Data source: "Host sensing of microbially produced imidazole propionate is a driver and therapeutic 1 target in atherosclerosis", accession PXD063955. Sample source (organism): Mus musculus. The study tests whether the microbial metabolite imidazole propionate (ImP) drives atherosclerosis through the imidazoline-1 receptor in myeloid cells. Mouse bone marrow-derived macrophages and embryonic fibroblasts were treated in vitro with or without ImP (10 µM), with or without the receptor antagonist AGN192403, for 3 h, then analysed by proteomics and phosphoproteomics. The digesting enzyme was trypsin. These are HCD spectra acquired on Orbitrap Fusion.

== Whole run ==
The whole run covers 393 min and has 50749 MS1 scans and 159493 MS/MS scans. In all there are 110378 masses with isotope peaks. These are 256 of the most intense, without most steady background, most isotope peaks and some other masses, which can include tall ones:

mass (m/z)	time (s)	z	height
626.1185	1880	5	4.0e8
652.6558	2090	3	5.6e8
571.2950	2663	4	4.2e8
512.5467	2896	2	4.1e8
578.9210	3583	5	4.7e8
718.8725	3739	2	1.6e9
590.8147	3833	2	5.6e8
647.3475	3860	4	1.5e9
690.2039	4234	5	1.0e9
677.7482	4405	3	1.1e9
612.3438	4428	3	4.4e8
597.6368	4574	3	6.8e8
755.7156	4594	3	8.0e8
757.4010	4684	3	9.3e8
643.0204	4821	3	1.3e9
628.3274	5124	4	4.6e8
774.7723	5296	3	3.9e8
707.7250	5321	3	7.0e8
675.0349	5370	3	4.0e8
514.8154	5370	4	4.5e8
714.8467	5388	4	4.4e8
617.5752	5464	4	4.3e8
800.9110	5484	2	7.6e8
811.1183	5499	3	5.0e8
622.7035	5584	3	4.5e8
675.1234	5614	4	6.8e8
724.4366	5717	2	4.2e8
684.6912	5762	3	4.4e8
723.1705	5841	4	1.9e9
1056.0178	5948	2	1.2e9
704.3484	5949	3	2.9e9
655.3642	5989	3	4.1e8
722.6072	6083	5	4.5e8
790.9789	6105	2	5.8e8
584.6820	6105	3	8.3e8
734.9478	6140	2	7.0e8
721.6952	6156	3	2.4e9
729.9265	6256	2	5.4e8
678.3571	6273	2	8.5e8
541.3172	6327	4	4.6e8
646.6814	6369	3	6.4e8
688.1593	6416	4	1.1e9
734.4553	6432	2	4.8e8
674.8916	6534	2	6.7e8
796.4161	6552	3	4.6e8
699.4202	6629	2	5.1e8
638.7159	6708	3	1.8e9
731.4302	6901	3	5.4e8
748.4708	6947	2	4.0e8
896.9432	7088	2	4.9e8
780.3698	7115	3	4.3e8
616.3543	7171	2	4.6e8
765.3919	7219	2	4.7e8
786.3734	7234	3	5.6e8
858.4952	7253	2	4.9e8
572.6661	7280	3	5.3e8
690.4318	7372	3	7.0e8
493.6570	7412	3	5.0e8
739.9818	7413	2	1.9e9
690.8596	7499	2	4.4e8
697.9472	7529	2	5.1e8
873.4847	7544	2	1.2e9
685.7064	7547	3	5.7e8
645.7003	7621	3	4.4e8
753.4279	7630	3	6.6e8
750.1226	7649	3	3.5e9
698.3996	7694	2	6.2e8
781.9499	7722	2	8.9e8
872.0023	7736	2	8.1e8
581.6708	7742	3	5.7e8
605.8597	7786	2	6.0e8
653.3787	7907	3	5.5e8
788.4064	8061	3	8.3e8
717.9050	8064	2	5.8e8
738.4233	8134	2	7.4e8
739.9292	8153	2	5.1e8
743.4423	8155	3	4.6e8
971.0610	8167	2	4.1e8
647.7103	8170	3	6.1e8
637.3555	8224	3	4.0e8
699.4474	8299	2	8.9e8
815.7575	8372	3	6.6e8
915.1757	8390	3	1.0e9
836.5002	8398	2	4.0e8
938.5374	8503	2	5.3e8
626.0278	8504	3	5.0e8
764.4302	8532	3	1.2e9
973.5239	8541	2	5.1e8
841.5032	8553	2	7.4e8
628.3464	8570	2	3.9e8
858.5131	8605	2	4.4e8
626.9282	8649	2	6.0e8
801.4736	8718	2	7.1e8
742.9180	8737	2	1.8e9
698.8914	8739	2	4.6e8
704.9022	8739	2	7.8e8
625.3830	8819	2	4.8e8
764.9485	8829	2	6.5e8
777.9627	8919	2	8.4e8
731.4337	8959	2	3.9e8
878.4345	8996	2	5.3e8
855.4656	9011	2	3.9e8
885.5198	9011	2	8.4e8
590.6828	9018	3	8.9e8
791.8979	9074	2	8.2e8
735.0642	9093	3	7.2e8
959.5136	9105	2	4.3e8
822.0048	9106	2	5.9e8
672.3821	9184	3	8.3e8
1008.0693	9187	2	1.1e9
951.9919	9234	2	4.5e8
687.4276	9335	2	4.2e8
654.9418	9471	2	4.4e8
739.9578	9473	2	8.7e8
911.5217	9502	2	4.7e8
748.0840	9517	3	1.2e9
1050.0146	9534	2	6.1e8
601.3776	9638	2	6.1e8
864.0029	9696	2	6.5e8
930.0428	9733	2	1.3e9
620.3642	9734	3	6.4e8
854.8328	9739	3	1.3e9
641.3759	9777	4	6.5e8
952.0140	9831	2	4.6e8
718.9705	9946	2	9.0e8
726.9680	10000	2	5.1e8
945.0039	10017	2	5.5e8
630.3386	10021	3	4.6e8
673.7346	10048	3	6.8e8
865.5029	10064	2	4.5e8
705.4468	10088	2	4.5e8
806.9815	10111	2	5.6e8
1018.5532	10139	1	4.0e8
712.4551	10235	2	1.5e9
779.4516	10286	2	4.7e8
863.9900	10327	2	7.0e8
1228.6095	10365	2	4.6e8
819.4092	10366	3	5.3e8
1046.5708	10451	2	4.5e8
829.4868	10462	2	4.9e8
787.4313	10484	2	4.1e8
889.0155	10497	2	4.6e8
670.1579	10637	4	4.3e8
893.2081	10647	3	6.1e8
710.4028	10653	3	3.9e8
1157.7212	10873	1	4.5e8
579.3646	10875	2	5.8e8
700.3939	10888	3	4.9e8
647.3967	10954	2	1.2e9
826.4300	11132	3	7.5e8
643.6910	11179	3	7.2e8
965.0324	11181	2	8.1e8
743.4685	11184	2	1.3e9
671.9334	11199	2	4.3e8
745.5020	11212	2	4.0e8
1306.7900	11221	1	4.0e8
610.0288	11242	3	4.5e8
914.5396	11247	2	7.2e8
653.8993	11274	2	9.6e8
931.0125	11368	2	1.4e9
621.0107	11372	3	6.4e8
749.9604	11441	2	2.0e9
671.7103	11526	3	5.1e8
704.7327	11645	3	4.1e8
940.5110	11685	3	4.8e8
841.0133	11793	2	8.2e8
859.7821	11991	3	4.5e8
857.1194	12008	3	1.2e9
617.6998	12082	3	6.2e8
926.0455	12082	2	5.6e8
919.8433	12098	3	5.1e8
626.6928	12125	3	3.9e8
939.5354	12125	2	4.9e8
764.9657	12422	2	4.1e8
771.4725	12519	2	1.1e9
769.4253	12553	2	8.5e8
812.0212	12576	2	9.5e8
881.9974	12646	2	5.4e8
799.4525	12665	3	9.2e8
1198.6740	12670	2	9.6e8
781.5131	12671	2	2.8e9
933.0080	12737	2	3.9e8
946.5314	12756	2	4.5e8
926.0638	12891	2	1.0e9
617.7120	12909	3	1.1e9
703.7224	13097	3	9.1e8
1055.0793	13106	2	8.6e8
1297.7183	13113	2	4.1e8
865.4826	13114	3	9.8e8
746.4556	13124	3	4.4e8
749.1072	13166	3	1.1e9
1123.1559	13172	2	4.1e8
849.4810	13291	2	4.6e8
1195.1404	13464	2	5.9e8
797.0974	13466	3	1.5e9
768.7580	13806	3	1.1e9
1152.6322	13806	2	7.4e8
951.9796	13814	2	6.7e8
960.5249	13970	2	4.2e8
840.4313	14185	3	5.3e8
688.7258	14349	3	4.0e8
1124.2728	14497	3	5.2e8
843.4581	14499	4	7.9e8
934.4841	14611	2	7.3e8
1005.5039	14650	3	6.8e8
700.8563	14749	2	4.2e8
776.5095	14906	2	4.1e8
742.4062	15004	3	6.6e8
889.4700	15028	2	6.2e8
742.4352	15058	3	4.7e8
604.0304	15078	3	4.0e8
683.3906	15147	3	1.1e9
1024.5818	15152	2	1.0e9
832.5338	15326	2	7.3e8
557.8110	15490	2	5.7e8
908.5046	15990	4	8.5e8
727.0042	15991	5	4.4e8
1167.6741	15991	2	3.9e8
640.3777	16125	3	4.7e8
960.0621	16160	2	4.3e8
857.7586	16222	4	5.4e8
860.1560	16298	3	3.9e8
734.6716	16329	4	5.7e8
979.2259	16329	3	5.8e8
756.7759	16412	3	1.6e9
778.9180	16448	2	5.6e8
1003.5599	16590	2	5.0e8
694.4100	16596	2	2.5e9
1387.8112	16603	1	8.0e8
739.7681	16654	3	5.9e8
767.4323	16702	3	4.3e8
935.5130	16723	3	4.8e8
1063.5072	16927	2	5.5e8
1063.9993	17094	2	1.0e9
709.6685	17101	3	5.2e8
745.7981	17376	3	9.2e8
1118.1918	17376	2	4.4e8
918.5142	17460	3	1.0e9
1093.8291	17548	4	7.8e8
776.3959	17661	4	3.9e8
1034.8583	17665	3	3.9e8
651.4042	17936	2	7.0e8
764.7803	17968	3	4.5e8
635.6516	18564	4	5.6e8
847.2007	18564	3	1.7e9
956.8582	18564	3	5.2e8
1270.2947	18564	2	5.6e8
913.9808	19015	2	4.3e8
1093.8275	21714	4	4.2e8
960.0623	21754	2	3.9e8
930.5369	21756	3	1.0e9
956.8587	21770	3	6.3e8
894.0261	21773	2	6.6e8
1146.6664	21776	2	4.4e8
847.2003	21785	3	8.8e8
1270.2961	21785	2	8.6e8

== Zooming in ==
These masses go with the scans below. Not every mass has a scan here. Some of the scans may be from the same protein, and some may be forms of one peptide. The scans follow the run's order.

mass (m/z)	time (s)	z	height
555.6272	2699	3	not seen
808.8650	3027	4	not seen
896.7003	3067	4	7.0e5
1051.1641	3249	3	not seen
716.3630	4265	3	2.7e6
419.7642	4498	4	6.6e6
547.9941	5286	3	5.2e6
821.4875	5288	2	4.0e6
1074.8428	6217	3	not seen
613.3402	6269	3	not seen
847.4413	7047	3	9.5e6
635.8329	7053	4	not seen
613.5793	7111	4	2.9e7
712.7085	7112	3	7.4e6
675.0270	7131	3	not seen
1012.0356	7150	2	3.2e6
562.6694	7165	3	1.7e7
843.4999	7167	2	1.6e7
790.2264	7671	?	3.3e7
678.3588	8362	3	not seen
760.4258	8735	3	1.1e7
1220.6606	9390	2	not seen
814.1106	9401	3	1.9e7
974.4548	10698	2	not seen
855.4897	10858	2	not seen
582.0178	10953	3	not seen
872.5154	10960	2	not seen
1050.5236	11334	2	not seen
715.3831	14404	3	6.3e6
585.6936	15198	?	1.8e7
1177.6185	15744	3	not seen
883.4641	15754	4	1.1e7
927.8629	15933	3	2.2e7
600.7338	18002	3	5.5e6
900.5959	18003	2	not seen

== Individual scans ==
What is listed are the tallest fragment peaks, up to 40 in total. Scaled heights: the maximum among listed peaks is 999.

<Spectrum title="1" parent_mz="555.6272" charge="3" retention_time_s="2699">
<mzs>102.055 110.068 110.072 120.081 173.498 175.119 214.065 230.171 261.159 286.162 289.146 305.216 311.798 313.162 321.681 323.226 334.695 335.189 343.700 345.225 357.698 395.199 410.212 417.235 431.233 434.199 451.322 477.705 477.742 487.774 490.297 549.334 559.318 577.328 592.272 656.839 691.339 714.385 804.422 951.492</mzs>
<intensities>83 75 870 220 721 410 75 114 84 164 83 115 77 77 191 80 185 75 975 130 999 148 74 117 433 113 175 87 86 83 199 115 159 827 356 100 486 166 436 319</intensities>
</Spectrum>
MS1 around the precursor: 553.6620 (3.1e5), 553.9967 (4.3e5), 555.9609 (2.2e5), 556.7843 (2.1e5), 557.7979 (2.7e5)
Best match: [+304.2071]-ANSHFLVSAGSDR (almost certain, 99%)
Peak assignments:
ion	m/z
imm. H	110.072
imm. F	120.081
y1	175.119
internal-FL	261.159
tag ion	305.216
b4^2	357.698
b5^2	431.233
y4	434.199
b6^2	487.774
b2	490.297
a3	549.334
b3-H2O	559.318
b3	577.328
y6	592.272
y7	691.339
b4	714.385
y8	804.422
y9	951.492

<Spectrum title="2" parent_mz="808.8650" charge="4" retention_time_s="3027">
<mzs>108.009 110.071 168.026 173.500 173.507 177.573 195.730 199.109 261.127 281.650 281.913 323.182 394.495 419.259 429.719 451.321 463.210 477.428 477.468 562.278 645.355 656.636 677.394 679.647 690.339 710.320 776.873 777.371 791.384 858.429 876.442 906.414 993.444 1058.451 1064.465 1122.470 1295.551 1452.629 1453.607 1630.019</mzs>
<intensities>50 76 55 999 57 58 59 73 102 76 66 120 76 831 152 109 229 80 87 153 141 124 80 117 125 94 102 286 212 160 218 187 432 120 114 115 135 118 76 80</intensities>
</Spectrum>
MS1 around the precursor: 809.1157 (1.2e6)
Best match: [+304.2071]-NPESGSIEVEHC[+57.0215]HGEC[+57.0215]ISDTQVC[+57.0215]GAR (highly likely, 90%)
Peak assignments:
ion	m/z
imm. H	110.071
b1	419.259
y4	463.210
y5	562.278
b3	645.355
y6	690.339
y7	791.384
b6-H2O	858.429
b6	876.442
y8	906.414
y9	993.444
y19^2	1122.470
y13	1452.629

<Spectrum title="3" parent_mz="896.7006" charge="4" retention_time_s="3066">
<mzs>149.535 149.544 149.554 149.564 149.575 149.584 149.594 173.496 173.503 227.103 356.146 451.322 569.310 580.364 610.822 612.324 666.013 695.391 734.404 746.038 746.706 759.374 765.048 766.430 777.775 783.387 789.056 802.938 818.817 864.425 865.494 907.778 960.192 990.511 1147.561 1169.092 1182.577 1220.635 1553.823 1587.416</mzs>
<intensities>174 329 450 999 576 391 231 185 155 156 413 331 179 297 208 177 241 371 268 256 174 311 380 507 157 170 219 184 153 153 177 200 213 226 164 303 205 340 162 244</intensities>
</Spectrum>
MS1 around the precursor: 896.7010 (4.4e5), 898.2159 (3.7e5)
Best match: [+304.2071]-K[+304.2071]EADTEANHTESGQEGAPEEVADEK[+304.2071] (almost certain, 99%)
Peak assignments:
ion	m/z
internal-PEE	356.146
y1	451.322
b10^3	569.310
y2	580.364
y8^2	610.822
b11^3	612.324
y3	695.391
b8^2	734.404
b15^3	746.038
b16^3	765.048
y4	766.430
b9^2	802.938
y5	865.494
b17^2	1182.577
y8	1220.635

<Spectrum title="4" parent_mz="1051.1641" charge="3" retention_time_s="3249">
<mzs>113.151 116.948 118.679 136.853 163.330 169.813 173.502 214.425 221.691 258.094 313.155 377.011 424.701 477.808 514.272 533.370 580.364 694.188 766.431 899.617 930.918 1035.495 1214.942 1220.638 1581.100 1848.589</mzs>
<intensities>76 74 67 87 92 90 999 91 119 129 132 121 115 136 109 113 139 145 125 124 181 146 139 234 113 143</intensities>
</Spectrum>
Relative to scan 3, this peptide measures about 432.30 Da lighter. Recurring here: that scan's y2, y4 and y8.
Best match: [+304.2071]-EADTEANHTESGQEGAPEEVADEK[+304.2071] (about even, 60%); another sequence or form (about even, 40%)
Peak assignments:
ion	m/z
y2	580.364
y4	766.431
b15^2	930.918
b7	1035.495
y8	1220.638

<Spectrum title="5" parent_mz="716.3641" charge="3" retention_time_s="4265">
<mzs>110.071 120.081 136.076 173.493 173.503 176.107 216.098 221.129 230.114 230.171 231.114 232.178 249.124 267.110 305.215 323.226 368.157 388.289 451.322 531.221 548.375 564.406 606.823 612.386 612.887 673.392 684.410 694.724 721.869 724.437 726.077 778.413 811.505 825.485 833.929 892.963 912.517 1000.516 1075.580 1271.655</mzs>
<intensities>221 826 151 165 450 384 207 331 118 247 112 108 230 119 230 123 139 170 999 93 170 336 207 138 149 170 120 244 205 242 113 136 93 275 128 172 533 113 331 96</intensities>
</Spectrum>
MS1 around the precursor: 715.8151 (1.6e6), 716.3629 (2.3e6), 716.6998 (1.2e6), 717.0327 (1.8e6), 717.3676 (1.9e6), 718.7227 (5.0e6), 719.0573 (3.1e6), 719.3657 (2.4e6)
Best match: FTNTQITEHYSTC[+57.0215]IK[+304.2071] (almost certain, 99%)
Peak assignments:
ion	m/z
imm. H	110.071
imm. F	120.081
imm. Y	136.076
internal-TN	216.098
a2	221.129
internal-TQ	230.114
b2-H2O	231.114
b2	249.124
internal-EH	267.110
tag ion	305.215
internal-TEH	368.157
y1	451.322
internal-TEHY	531.221
y2	564.406
y7^2	606.823
y9^2	721.869
y3	724.437
y10^2	778.413
y4	825.485
y11-NH3^2	833.929
y12^2	892.963
y5	912.517
y14^2	1000.516
y6	1075.580

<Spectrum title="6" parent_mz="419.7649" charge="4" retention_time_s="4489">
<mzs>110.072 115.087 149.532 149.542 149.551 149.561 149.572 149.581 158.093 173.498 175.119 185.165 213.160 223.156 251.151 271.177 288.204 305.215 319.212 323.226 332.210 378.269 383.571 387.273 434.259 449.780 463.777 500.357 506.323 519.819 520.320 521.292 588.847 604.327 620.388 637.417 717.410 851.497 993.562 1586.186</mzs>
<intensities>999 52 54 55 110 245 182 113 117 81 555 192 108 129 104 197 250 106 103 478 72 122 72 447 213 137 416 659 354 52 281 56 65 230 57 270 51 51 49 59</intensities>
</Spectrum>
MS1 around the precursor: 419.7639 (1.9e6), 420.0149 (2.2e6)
Best match: [+304.2071]-VHSQVAIVSK[+304.2071] (about even, 50%); another sequence or form (about even, 50%)
Peak assignments:
ion	m/z
imm. H	110.072
b2^2	271.177
tag ion	305.215
b6^2	463.777
b7^2	520.320

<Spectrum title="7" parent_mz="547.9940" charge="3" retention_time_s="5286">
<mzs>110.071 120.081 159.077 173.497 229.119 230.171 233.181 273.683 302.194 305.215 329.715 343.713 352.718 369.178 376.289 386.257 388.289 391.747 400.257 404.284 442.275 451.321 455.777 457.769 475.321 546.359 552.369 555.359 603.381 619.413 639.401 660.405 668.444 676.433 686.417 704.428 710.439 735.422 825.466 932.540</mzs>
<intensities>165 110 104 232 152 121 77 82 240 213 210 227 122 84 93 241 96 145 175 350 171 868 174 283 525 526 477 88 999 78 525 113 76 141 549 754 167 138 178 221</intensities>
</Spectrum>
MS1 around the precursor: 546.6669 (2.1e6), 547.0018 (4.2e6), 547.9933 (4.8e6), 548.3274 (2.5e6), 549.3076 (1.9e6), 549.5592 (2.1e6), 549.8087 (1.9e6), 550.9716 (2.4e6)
Best match: [+304.2071]-VAAGTLDASTK[+304.2071] (almost certain, 99%)
Peak assignments:
ion	m/z
internal-GT	159.077
internal-LD	229.119
tag ion	305.215
a1	376.289
b1	404.284
y1	451.321
b2	475.321
b3	546.359
y2	552.369
b4	603.381
y3	639.401
a5	676.433
b5-H2O	686.417
b5	704.428
y4	710.439
y5	825.466
b7	932.540

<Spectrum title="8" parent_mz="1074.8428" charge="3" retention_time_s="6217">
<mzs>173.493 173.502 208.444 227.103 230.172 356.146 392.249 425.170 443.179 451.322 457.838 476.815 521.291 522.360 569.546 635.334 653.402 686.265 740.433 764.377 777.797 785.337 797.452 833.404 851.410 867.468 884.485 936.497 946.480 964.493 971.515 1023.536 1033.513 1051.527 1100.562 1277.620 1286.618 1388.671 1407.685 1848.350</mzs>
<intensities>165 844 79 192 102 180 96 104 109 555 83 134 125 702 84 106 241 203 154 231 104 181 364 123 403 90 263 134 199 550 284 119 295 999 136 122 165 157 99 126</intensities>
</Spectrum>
Best match: [+304.2071]-SENESLSPEESENVTGEESSGSMAK[+304.2071] (almost certain, 99%)
Peak assignments:
ion	m/z
internal-PE	227.103
internal-PEE	356.146
b1	392.249
internal-SPEE	443.179
y1	451.322
b2	521.291
y2	522.360
b3	635.334
y3	653.402
internal-PEESEN	686.265
y4	740.433
b4	764.377
y5	797.452
b5-H2O	833.404
b5	851.410
y6	884.485
a6	936.497
b6-H2O	946.480
b6	964.493
y7	971.515
a7	1023.536
b7-H2O	1033.513
b7	1051.527
y8	1100.562
b9	1277.620
y10	1286.618

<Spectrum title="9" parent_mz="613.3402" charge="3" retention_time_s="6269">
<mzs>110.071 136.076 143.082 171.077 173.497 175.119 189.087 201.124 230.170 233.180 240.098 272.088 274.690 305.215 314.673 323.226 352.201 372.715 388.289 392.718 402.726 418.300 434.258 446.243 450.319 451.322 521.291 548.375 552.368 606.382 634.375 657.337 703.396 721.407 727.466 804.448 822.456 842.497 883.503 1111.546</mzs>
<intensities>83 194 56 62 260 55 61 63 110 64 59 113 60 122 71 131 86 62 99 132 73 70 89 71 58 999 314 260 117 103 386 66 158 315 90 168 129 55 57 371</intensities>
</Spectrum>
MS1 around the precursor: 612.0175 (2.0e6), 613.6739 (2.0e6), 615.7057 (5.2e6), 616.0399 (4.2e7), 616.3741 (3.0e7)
Best match: [+304.2071]-ESLSTSSDLYK[+304.2071] (almost certain, 99%)
Peak assignments:
ion	m/z
imm. Y	136.076
internal-ST-H2O	171.077
internal-ST	189.087
internal-SL	201.124
tag ion	305.215
b1	434.258
y1	451.322
b2	521.291
a3	606.382
b3	634.375
b4-H2O	703.396
b4	721.407
y3	727.466
b5-H2O	804.448
b5	822.456
y4	842.497
b8	1111.546

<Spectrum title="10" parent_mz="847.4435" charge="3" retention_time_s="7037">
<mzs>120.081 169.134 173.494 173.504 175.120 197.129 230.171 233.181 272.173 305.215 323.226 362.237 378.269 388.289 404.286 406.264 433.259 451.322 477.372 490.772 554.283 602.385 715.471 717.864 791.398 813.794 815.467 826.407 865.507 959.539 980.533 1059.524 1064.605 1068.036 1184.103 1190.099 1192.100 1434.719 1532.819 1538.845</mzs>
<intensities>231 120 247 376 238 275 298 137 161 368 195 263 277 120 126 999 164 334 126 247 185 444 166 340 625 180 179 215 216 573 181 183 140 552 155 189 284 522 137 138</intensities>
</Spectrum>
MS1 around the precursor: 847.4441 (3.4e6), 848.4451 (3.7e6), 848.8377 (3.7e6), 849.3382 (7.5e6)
Best match: [+304.2071]-TPVLEDFPQNDDEK[+304.2071]ER (almost certain, 99%)
Peak assignments:
ion	m/z
imm. F	120.081
internal-PV-CO	169.134
y1	175.120
internal-PV	197.129
tag ion	305.215
a1	378.269
b1	406.264
y4^2	433.259
y5^2	490.772
internal-PVLED	554.283
b3	602.385
b4	715.471
y9^2	717.864
y10^2	791.398
y4	865.507
b6	959.539
y5	980.533
y15-NH3^2	1059.524
y15^2	1068.036
y9	1434.719

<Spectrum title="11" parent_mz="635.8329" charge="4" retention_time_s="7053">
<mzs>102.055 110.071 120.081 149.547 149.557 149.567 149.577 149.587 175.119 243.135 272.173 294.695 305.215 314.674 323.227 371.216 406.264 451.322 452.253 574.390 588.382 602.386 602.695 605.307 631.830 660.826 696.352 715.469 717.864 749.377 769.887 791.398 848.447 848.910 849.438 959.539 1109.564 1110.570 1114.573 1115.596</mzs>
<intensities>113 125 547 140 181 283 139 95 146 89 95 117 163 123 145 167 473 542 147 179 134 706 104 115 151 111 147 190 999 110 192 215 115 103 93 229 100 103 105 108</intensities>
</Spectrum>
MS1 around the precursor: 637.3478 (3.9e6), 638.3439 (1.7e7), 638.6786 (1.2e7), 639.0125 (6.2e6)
Same neutral mass as scan 10, at another charge and at about the same time. The peaks in common include that scan's b1, b3, b4, b6, y1, y9^2 and y10^2.
Best match: [+304.2071]-TPVLEDFPQNDDEK[+304.2071]ER (almost certain, 99%)
Peak assignments:
ion	m/z
imm. E	102.055
imm. F	120.081
y1	175.119
internal-LE	243.135
tag ion	305.215
b1	406.264
a3	574.390
b3	602.386
y7^2	605.307
y8-NH3^2	660.826
b4	715.469
y9^2	717.864
y10^2	791.398
y11^2	848.910
b6	959.539
b14-NH3^2	1110.570

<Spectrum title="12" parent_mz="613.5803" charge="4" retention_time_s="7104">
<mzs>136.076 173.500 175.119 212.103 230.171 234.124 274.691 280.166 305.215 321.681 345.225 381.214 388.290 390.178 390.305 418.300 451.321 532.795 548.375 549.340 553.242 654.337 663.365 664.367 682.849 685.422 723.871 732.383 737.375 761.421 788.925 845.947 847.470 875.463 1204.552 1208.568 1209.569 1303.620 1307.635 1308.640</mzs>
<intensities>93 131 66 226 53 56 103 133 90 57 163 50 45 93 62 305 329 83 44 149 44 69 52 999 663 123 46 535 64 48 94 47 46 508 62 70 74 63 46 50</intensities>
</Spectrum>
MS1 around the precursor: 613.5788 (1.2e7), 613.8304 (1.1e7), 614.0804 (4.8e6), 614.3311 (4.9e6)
Best match: unassigned

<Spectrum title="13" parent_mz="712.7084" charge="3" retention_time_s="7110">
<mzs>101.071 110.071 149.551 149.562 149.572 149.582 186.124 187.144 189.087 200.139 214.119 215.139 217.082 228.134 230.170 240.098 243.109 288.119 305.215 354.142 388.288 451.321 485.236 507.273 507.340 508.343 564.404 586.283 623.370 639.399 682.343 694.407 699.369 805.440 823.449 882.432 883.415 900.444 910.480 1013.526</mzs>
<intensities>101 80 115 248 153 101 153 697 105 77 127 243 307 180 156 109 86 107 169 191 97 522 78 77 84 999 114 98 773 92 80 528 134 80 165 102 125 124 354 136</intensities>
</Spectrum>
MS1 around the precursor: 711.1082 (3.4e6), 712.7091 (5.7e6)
Best match: TIEQNLSNINVSEADGK[+304.2071] (almost certain, 99%)
Peak assignments:
ion	m/z
imm. Q	101.071
internal-NV-CO	186.124
a2	187.144
internal-SE-CO	189.087
internal-NL-CO	200.139
internal-NV	214.119
b2	215.139
internal-SE	217.082
internal-NL	228.134
internal-QN	243.109
internal-SEA	288.119
tag ion	305.215
y1	451.321
internal-IEQN	485.236
y2	508.343
b5	586.283
y3	623.370
b6-NH3	682.343
y4	694.407
b6	699.369
y5-H2O	805.440
y5	823.449
b8-H2O	882.432
b8-NH3	883.415
b8	900.444
y6	910.480
b9	1013.526

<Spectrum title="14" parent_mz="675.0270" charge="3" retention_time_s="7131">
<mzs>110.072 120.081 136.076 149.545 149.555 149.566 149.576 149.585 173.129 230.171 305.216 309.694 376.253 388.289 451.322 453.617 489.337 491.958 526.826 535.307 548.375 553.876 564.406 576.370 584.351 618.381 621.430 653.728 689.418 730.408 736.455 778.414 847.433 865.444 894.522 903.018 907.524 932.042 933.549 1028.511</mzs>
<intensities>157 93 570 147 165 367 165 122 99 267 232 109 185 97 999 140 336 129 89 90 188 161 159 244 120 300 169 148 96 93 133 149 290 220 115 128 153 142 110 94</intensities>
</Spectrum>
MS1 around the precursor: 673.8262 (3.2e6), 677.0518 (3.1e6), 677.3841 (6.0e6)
Best match: [+304.2071]-AIEC[+57.0215]SYTSADGLK[+304.2071] (almost certain, 99%)
Peak assignments:
ion	m/z
imm. Y	136.076
tag ion	305.216
b1	376.253
y1	451.322
b2	489.337
y2	564.406
b3	618.381
y3	621.430
y4	736.455
b4	778.414
b5-H2O	847.433
b5	865.444
y6	894.522
b6	1028.511

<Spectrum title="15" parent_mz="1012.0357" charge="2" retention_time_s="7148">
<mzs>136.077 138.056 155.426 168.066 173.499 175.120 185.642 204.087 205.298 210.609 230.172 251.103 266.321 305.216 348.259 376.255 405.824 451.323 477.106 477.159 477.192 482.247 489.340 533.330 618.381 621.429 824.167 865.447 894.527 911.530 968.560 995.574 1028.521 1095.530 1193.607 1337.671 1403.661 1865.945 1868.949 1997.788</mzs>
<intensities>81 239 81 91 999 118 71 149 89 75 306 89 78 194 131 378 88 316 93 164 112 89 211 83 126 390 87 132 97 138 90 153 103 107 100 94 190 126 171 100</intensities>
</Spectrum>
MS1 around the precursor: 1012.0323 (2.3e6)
Same neutral mass as scan 14, at another charge and at about the same time. Shared peaks include scan 14's b1, b2, b3, b5, b6, y1, y3 and y6.
Best match: [+304.2071]-AIEC[+57.0215]SYTSADGLK[+304.2071] (almost certain, 99%)
Peak assignments:
ion	m/z
imm. Y	136.077
tag ion	305.216
a1	348.259
b1	376.255
y1	451.323
b2	489.340
b3	618.381
y3	621.429
b5	865.447
y6	894.527
y7	995.574
b6	1028.521

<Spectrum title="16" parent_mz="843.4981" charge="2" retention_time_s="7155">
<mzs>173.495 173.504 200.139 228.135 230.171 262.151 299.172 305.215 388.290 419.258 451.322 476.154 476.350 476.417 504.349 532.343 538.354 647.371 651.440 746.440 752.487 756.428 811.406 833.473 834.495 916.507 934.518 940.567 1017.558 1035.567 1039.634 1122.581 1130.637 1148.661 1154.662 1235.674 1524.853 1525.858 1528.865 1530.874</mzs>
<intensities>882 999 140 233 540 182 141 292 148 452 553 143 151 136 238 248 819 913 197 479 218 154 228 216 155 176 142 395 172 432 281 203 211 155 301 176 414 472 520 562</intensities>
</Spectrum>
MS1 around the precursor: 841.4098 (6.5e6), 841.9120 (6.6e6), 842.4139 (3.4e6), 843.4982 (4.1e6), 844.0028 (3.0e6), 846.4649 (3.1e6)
Best match: [+304.2071]-NIDVSTTISK[+304.2071] (almost certain, 99%)
Peak assignments:
ion	m/z
tag ion	305.215
b1	419.258
y1	451.322
a2	504.349
b2	532.343
y2	538.354
b3	647.371
y3	651.440
b4	746.440
y4	752.487
b5	833.473
precursor-H2O^2	834.495
b6-H2O	916.507
b6	934.518
y6	940.567
b7-H2O	1017.558
b7	1035.567
y7	1039.634
b8-H2O	1130.637
b8	1148.661
y8	1154.662
b9	1235.674

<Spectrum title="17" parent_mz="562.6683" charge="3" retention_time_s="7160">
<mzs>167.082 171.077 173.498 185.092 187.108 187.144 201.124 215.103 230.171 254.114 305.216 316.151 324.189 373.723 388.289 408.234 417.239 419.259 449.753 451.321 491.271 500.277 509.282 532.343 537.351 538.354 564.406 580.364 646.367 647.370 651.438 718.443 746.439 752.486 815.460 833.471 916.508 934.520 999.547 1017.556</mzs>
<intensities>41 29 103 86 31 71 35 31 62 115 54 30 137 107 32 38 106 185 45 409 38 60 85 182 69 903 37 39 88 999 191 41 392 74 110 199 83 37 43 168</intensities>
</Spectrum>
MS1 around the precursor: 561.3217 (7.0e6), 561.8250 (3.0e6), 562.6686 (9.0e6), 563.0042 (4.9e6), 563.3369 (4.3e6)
Same neutral mass as scan 16, in a different charge state and at about the same time. Shared peaks include scan 16's b3, b4, b5, b6, y1, y2, y3 and y4.
Best match: [+304.2071]-NIDVSTTISK[+304.2071] (almost certain, 99%)
Peak assignments:
ion	m/z
internal-VS	187.108
internal-IS	201.124
internal-DV	215.103
tag ion	305.216
b1	419.259
y1	451.321
b2	532.343
y2	538.354
b3	647.370
y3	651.438
a4	718.443
b4	746.439
y4	752.486
b5-H2O	815.460
b5	833.471
b6-H2O	916.508
b6	934.520
b7-H2O	1017.556

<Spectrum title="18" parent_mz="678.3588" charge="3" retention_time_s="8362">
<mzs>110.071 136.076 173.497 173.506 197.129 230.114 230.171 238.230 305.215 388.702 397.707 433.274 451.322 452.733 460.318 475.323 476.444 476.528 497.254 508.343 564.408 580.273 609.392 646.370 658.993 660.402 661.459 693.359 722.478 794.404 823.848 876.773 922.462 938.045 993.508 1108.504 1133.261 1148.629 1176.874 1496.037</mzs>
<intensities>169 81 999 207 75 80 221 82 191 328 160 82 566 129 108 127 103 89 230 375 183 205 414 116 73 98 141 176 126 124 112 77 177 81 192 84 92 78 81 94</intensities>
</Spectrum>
Best match: [+304.2071]-DC[+57.0215]LTQAC[+57.0215]SALTGK[+304.2071] (almost certain, 99%)
Peak assignments:
ion	m/z
tag ion	305.215
y1	451.322
y2	508.343
b2	580.273
y3	609.392
b3	693.359
y4	722.478
b4	794.404
b5	922.462
b6	993.508

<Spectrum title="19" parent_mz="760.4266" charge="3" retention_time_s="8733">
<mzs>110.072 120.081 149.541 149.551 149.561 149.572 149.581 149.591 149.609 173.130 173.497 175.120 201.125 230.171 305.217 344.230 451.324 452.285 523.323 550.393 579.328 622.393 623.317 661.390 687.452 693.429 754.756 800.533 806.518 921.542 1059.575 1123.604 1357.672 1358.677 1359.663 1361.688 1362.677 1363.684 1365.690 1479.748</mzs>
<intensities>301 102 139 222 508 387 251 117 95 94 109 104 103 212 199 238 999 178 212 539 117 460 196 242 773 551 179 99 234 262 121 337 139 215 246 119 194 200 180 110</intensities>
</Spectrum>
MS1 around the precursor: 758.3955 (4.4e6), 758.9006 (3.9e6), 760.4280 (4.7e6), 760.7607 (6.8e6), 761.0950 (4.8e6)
Best match: [+304.2071]-FAVALDSDQNNIHVK[+304.2071] (almost certain, 99%)
Peak assignments:
ion	m/z
imm. H	110.072
imm. F	120.081
tag ion	305.217
y3^2	344.230
y1	451.324
b1	452.285
b2	523.323
y2	550.393
b3	622.393
y3	687.452
b4	693.429
precursor-NH3^3	754.756
y4	800.533
b5	806.518
b6	921.542
b8	1123.604
b11	1479.748

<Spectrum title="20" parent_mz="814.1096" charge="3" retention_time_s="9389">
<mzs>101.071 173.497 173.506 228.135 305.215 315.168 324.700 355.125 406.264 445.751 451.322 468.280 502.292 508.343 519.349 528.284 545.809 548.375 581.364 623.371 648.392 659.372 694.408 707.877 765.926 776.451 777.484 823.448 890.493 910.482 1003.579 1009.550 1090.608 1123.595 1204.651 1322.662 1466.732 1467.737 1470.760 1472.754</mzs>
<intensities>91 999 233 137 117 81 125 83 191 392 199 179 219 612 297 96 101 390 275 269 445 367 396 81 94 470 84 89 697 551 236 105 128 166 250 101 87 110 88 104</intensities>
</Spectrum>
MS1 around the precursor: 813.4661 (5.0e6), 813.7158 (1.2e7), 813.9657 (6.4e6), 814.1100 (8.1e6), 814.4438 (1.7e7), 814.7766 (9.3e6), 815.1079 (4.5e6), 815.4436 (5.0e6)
Against scan 13, this peptide measures about 304.20 Da heavier. Recurring here: that scan's y1, y2, y3, y4, y5 and y6. Moved by the same mass: that scan's b2 to 519.349, b5 to 890.493, b6 to 1003.579, b8 to 1204.651.
Best match: [+304.2071]-TIEQNLSNINVSEADGK[+304.2071] (almost certain, 99%)
Peak assignments:
ion	m/z
imm. Q	101.071
internal-NL	228.135
tag ion	305.215
internal-NLS	315.168
b1	406.264
y1	451.322
y2	508.343
b2	519.349
y3	623.371
b3	648.392
y4	694.408
b4	776.451
y5	823.448
b5	890.493
y6	910.482
b6	1003.579
y7	1009.550
b7	1090.608
y8	1123.595
b8	1204.651

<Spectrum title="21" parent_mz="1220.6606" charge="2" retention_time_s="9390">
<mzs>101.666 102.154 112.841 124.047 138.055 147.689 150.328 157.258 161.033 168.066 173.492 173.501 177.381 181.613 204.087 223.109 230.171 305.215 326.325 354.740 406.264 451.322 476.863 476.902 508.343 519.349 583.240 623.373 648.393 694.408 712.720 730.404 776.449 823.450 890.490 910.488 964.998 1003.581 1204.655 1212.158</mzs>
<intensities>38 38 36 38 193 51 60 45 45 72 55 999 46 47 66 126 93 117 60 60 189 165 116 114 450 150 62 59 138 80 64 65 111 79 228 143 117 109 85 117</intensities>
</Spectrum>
The same neutral mass as scan 20, at another charge and at about the same time. Shared peaks include that scan's b6, b8, y1, y2, y3, y4, y5 and y6.
Best match: [+304.2071]-TIEQNLSNINVSEADGK[+304.2071] (almost certain, 99%)
Peak assignments:
ion	m/z
tag ion	305.215
b1	406.264
y1	451.322
y2	508.343
b2	519.349
y3	623.373
b3	648.393
y4	694.408
b4	776.449
y5	823.450
b5	890.490
y6	910.488
b6	1003.581
b8	1204.655
precursor-NH3^2	1212.158

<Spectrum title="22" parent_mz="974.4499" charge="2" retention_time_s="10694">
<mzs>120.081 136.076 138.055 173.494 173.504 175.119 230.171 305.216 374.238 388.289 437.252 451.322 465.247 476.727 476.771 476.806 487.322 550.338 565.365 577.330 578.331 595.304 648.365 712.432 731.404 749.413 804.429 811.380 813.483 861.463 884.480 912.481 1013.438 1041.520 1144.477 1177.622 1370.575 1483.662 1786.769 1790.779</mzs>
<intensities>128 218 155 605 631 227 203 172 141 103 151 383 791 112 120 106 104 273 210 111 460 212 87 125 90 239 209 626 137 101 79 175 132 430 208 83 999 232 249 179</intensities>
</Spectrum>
Best match: [+304.2071]-C[+57.0215]IPEMSDSEFC[+57.0215]IR (almost certain, 99%)
Peak assignments:
ion	m/z
imm. F	120.081
y1	175.119
tag ion	305.216
a1	437.252
b1	465.247
a2	550.338
b2	578.331
y4	595.304
b4	804.429
y6	811.380
y8	1013.438
y9	1144.477
y11	1370.575
y12	1483.662

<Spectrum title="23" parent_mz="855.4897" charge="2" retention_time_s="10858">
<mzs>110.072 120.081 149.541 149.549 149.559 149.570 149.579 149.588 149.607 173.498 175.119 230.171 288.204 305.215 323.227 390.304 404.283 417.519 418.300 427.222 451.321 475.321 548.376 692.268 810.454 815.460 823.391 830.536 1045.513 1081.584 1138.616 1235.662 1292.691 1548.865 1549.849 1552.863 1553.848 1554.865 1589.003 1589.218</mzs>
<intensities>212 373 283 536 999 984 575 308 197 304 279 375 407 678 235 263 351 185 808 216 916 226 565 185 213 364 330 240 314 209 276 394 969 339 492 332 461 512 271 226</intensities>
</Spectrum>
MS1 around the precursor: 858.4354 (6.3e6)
Best match: [+304.2071]-LGPPPEGELVELR (almost certain, 99%)
Peak assignments:
ion	m/z
y1	175.119
y2	288.204
tag ion	305.215
a1	390.304
b1	418.300
b2	475.321
y7	815.460
b8	1081.584
y10	1138.616
y11	1235.662
y12	1292.691

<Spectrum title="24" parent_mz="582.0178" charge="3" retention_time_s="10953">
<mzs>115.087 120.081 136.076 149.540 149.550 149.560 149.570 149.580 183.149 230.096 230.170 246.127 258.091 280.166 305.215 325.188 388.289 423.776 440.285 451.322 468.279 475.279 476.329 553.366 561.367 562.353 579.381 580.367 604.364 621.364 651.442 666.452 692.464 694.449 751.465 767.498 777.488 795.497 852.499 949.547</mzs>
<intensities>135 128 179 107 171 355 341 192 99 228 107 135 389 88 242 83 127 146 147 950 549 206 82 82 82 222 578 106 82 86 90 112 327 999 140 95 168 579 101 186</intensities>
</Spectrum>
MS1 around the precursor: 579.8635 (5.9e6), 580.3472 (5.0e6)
Best match: [+304.2071]-YLLTPC[+57.0215]LQK[+304.2071] (almost certain, 99%)
Peak assignments:
ion	m/z
imm. Y	136.076
internal-PC[+57.0215]-CO	230.096
internal-PC[+57.0215]	258.091
tag ion	305.215
a1	440.285
y1	451.322
b1	468.279
y5^2	475.279
a2	553.366
y2-H2O	561.367
y2-NH3	562.353
y2	579.381
a3	666.452
y3	692.464
b3	694.449
a4	767.498
b4-H2O	777.488
b4	795.497
y4	852.499
y5	949.547

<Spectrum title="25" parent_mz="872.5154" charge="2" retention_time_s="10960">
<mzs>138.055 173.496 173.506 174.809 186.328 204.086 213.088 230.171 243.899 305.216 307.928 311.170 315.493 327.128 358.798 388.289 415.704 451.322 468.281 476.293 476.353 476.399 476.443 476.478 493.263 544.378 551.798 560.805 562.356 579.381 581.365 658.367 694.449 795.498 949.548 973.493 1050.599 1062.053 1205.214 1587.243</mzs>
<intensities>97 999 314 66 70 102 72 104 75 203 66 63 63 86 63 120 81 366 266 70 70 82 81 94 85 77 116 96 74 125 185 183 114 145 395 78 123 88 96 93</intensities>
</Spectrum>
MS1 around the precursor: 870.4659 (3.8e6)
The same neutral mass as scan 24, in a different charge state and at about the same time. Shared peaks include that scan's b1, b3, b4, y1, y2 and y5.
Best match: [+304.2071]-YLLTPC[+57.0215]LQK[+304.2071] (highly likely, 90%)
Peak assignments:
ion	m/z
tag ion	305.216
y1	451.322
b1	468.281
y2-NH3	562.356
y2	579.381
b2	581.365
b3	694.449
b4	795.498
y5	949.548
y6	1050.599

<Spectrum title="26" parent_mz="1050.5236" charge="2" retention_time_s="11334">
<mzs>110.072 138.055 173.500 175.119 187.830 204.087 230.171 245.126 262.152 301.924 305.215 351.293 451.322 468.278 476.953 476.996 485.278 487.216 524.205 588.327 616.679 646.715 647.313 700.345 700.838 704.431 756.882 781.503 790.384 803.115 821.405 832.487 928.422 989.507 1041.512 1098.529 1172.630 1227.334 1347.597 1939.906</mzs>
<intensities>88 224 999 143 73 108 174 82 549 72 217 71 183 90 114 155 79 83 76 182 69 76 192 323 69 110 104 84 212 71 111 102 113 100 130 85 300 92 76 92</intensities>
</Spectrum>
Best match: [+304.2071]-YEESDLGLLEGGVGDSR (highly likely, 90%)
Peak assignments:
ion	m/z
y1	175.119
y2-NH3	245.126
y2	262.152
tag ion	305.215
b1	468.278
y7	647.313
b5	928.422
b6	1041.512
b7	1098.529
y12	1172.630

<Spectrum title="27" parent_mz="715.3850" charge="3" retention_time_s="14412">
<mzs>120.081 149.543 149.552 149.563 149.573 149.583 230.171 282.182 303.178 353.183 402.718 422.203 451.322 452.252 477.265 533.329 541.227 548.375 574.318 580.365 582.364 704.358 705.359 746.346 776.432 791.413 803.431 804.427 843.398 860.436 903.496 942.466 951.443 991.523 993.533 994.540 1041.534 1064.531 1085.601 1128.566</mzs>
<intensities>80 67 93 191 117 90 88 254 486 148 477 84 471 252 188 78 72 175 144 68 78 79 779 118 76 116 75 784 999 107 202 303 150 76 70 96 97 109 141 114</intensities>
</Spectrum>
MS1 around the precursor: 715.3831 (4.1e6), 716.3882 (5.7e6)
Best match: [+304.2071]-GDPMVVLSVVPGAAEDQR (almost certain, 99%)
Peak assignments:
ion	m/z
y2	303.178
y8^2	422.203
b2	477.265
internal-PGAAED	541.227
b3	574.318
b4	705.359
y7	746.346
a5	776.432
b5	804.427
y8	843.398
b6	903.496
y9	942.466
y10	1041.534
b8-H2O	1085.601
y11	1128.566

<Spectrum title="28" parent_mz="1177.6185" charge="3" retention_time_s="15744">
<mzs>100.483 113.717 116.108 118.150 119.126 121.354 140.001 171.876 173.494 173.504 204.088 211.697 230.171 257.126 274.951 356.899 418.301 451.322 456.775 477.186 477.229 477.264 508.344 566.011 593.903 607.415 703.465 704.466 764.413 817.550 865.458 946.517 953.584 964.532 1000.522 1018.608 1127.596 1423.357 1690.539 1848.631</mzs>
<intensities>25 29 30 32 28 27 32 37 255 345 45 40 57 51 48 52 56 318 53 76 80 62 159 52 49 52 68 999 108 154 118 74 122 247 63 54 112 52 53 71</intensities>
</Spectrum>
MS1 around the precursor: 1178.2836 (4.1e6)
Best match: [+304.2071]-SSVGETVYGGSDELSDDITQQQLLPGVK[+304.2071] (highly likely, 90%)
Peak assignments:
ion	m/z
internal-QQ	257.126
y1	451.322
y3	607.415
y4	704.466
b5	764.413
y5	817.550
b6	865.458
b7-H2O	946.517
b7	964.532
b8	1127.596

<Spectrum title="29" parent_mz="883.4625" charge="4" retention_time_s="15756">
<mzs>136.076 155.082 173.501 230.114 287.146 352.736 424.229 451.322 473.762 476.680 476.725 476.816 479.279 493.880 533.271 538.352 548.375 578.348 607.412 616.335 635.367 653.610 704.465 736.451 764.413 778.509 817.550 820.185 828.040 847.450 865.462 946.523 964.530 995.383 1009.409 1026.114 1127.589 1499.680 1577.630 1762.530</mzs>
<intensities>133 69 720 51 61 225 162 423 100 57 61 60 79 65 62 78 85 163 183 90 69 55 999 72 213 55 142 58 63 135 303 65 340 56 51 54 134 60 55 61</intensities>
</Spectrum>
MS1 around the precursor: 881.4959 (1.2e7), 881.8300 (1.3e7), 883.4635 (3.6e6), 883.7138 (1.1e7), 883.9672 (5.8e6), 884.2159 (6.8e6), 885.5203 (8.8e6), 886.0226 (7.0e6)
The same neutral mass as scan 28, at another charge and at about the same time. Recurring here: scan 28's b5, b6, b7, b8, y1, y3, y4 and y5.
Best match: [+304.2071]-SSVGETVYGGSDELSDDITQQQLLPGVK[+304.2071] (highly likely, 90%)
Peak assignments:
ion	m/z
imm. Y	136.076
internal-PG	155.082
internal-TQ	230.114
y4^2	352.736
y1	451.322
b2	479.279
b3	578.348
y3	607.412
b4	635.367
y4	704.465
b5	764.413
y5	817.550
b6-H2O	847.450
b6	865.462
b7-H2O	946.523
b7	964.530
b8	1127.589

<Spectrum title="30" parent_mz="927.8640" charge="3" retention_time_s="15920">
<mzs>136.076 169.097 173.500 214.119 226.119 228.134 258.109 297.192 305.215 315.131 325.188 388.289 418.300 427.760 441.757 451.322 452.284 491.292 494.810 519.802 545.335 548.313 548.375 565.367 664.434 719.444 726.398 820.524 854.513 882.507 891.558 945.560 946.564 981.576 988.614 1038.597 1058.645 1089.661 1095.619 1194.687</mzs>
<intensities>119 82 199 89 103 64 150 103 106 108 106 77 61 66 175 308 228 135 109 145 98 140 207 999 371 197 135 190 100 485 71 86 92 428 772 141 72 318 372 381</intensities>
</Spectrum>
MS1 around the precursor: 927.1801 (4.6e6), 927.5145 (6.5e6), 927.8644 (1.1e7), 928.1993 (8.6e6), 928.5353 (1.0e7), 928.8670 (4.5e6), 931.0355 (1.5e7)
Best match: [+304.2071]-FLPGYVGGVQEGAITPAGVVNK[+304.2071] (almost certain, 99%)
Peak assignments:
ion	m/z
imm. Y	136.076
internal-PA	169.097
internal-VN	214.119
internal-PAG	226.119
internal-VQ	228.134
internal-QE	258.109
tag ion	305.215
internal-QEG	315.131
internal-PAGV	325.188
y1	451.322
b1	452.284
y7^2	494.810
y8^2	545.335
b2	565.367
y3	664.434
b4	719.444
y5	820.524
a5	854.513
b5	882.507
y6	891.558
b6	981.576
y7	988.614
b7	1038.597
y8	1089.661
b8	1095.619
b9	1194.687

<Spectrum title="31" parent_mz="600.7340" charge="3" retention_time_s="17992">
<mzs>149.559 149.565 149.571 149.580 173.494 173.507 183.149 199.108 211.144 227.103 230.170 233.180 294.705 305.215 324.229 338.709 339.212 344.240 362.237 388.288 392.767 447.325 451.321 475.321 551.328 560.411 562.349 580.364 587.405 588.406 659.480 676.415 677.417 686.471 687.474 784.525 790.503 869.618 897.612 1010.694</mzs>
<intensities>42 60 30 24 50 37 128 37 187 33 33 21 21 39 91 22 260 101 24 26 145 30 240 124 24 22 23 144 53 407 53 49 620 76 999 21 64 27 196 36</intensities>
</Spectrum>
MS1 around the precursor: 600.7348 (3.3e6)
Best match: [+304.2071]-GLLVPILLPEK[+304.2071] (almost certain, 99%)
Peak assignments:
ion	m/z
internal-PI-CO	183.149
internal-PE-CO	199.108
internal-PI	211.144
internal-PE	227.103
tag ion	305.215
internal-PIL	324.229
y3^2	339.212
b1	362.237
a2	447.325
y1	451.321
b2	475.321
a3	560.411
y2-H2O	562.349
y2	580.364
b3	588.406
a4	659.480
y3	677.417
b4	687.474
b5	784.525
y4	790.503
a6	869.618
b6	897.612
b7	1010.694

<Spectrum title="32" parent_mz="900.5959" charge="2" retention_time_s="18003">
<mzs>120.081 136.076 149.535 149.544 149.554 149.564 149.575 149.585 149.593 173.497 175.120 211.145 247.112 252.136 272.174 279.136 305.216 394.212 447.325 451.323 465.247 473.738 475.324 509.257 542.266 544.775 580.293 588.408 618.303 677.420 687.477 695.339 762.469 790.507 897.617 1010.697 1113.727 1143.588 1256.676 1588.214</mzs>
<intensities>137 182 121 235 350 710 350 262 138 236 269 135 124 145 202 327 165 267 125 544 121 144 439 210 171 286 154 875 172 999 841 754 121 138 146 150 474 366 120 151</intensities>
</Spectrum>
Same neutral mass as scan 31, at another charge and at about the same time. Recurring here: scan 31's b2, b3, b4, b6, b7, y1, y3 and y4.
Best match: [+304.2071]-GLLVPILLPEK[+304.2071] (almost certain, 99%)
Peak assignments:
ion	m/z
tag ion	305.216
a2	447.325
y1	451.323
b2	475.324
b3	588.408
y3	677.420
b4	687.477
y4	790.507
b6	897.617
b7	1010.697
y7	1113.727

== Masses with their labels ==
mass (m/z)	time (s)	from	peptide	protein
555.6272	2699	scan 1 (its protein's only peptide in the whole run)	[+304.2071]-ANSHFLVSAGSDR	Gtf3c2 (rests on one peptide)
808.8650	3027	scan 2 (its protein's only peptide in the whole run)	[+304.2071]-NPESGSIEVEHC[+57.0215]HGEC[+57.0215]ISDTQVC[+57.0215]GAR	Wdr54 (rests on one peptide)
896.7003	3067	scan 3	[+304.2071]-K[+304.2071]EADTEANHTESGQEGAPEEVADEK[+304.2071]	Ncaph
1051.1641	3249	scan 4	[+304.2071]-EADTEANHTESGQEGAPEEVADEK[+304.2071] (uncertain)	Ncaph, if the peptide is right
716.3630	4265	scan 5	FTNTQITEHYSTC[+57.0215]IK[+304.2071]	Ncaph
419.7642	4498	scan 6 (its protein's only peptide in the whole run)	[+304.2071]-VHSQVAIVSK[+304.2071] (uncertain)	Pdlim5, if the peptide is right (rests on one peptide)
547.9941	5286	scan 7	[+304.2071]-VAAGTLDASTK[+304.2071]	Ncaph
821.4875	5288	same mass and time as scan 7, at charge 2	[+304.2071]-VAAGTLDASTK[+304.2071]	Ncaph
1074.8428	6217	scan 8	[+304.2071]-SENESLSPEESENVTGEESSGSMAK[+304.2071]	Setd3
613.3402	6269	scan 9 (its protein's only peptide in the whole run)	[+304.2071]-ESLSTSSDLYK[+304.2071]	Pum2 (rests on one peptide)
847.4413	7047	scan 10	[+304.2071]-TPVLEDFPQNDDEK[+304.2071]ER	Ncaph
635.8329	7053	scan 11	[+304.2071]-TPVLEDFPQNDDEK[+304.2071]ER	Ncaph
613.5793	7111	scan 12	unknown	-
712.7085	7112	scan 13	TIEQNLSNINVSEADGK[+304.2071]	Ncaph
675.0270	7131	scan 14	[+304.2071]-AIEC[+57.0215]SYTSADGLK[+304.2071]	Dhcr7
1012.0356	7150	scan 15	[+304.2071]-AIEC[+57.0215]SYTSADGLK[+304.2071]	Dhcr7
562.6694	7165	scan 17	[+304.2071]-NIDVSTTISK[+304.2071]	Ncaph
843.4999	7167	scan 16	[+304.2071]-NIDVSTTISK[+304.2071]	Ncaph
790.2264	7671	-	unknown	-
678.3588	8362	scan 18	[+304.2071]-DC[+57.0215]LTQAC[+57.0215]SALTGK[+304.2071]	Arfrp1
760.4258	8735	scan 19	[+304.2071]-FAVALDSDQNNIHVK[+304.2071]	Supt5h
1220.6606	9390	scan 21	[+304.2071]-TIEQNLSNINVSEADGK[+304.2071]	Ncaph
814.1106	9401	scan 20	[+304.2071]-TIEQNLSNINVSEADGK[+304.2071]	Ncaph
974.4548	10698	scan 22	[+304.2071]-C[+57.0215]IPEMSDSEFC[+57.0215]IR	Psmg2
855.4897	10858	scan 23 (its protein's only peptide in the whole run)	[+304.2071]-LGPPPEGELVELR	Kdm4b (rests on one peptide)
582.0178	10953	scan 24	[+304.2071]-YLLTPC[+57.0215]LQK[+304.2071]	Psmg2
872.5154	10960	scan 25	[+304.2071]-YLLTPC[+57.0215]LQK[+304.2071]	Psmg2
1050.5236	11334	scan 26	[+304.2071]-YEESDLGLLEGGVGDSR	Setd3
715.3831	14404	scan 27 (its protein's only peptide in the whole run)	[+304.2071]-GDPMVVLSVVPGAAEDQR	Txndc15 (rests on one peptide)
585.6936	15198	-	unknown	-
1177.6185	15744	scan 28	[+304.2071]-SSVGETVYGGSDELSDDITQQQLLPGVK[+304.2071]	Supt5h
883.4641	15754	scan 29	[+304.2071]-SSVGETVYGGSDELSDDITQQQLLPGVK[+304.2071]	Supt5h
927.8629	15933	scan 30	[+304.2071]-FLPGYVGGVQEGAITPAGVVNK[+304.2071]	Dhcr7
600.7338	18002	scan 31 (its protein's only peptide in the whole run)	[+304.2071]-GLLVPILLPEK[+304.2071]	Mpdu1 (rests on one peptide)
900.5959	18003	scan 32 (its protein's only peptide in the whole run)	[+304.2071]-GLLVPILLPEK[+304.2071]	Mpdu1 (rests on one peptide)

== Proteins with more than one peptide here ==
- Scans 3, 5, 7, 10, 11, 13, 16, 17, 20 and 21: 6 peptides of Condensin complex subunit 2 (Ncaph, Q8C156). These scans cover residues 46-61, 87-111, 148-158, 216-232 and 651-675 of its 731 residues. Scan 4 may belong here too.
- Scans 8 and 26: 2 peptides of Actin-histidine N-methyltransferase (Setd3, Q91WC0). These scans cover residues 502-518 and 565-589 of its 594 residues.
- Scans 14, 15 and 30: 2 peptides of 7-dehydrocholesterol reductase (Dhcr7, O88455). These scans cover residues 117-138 and 373-385 of its 471 residues.
- Scans 19, 28 and 29: 2 peptides of Transcription elongation factor SPT5 (Supt5h, O55201). These scans cover residues 146-173 and 581-595 of its 1082 residues.
- Scans 22, 24 and 25: 2 peptides of Proteasome assembly chaperone 2 (Psmg2, Q9EST4). These scans cover residues 141-149 and 168-180 of its 264 residues.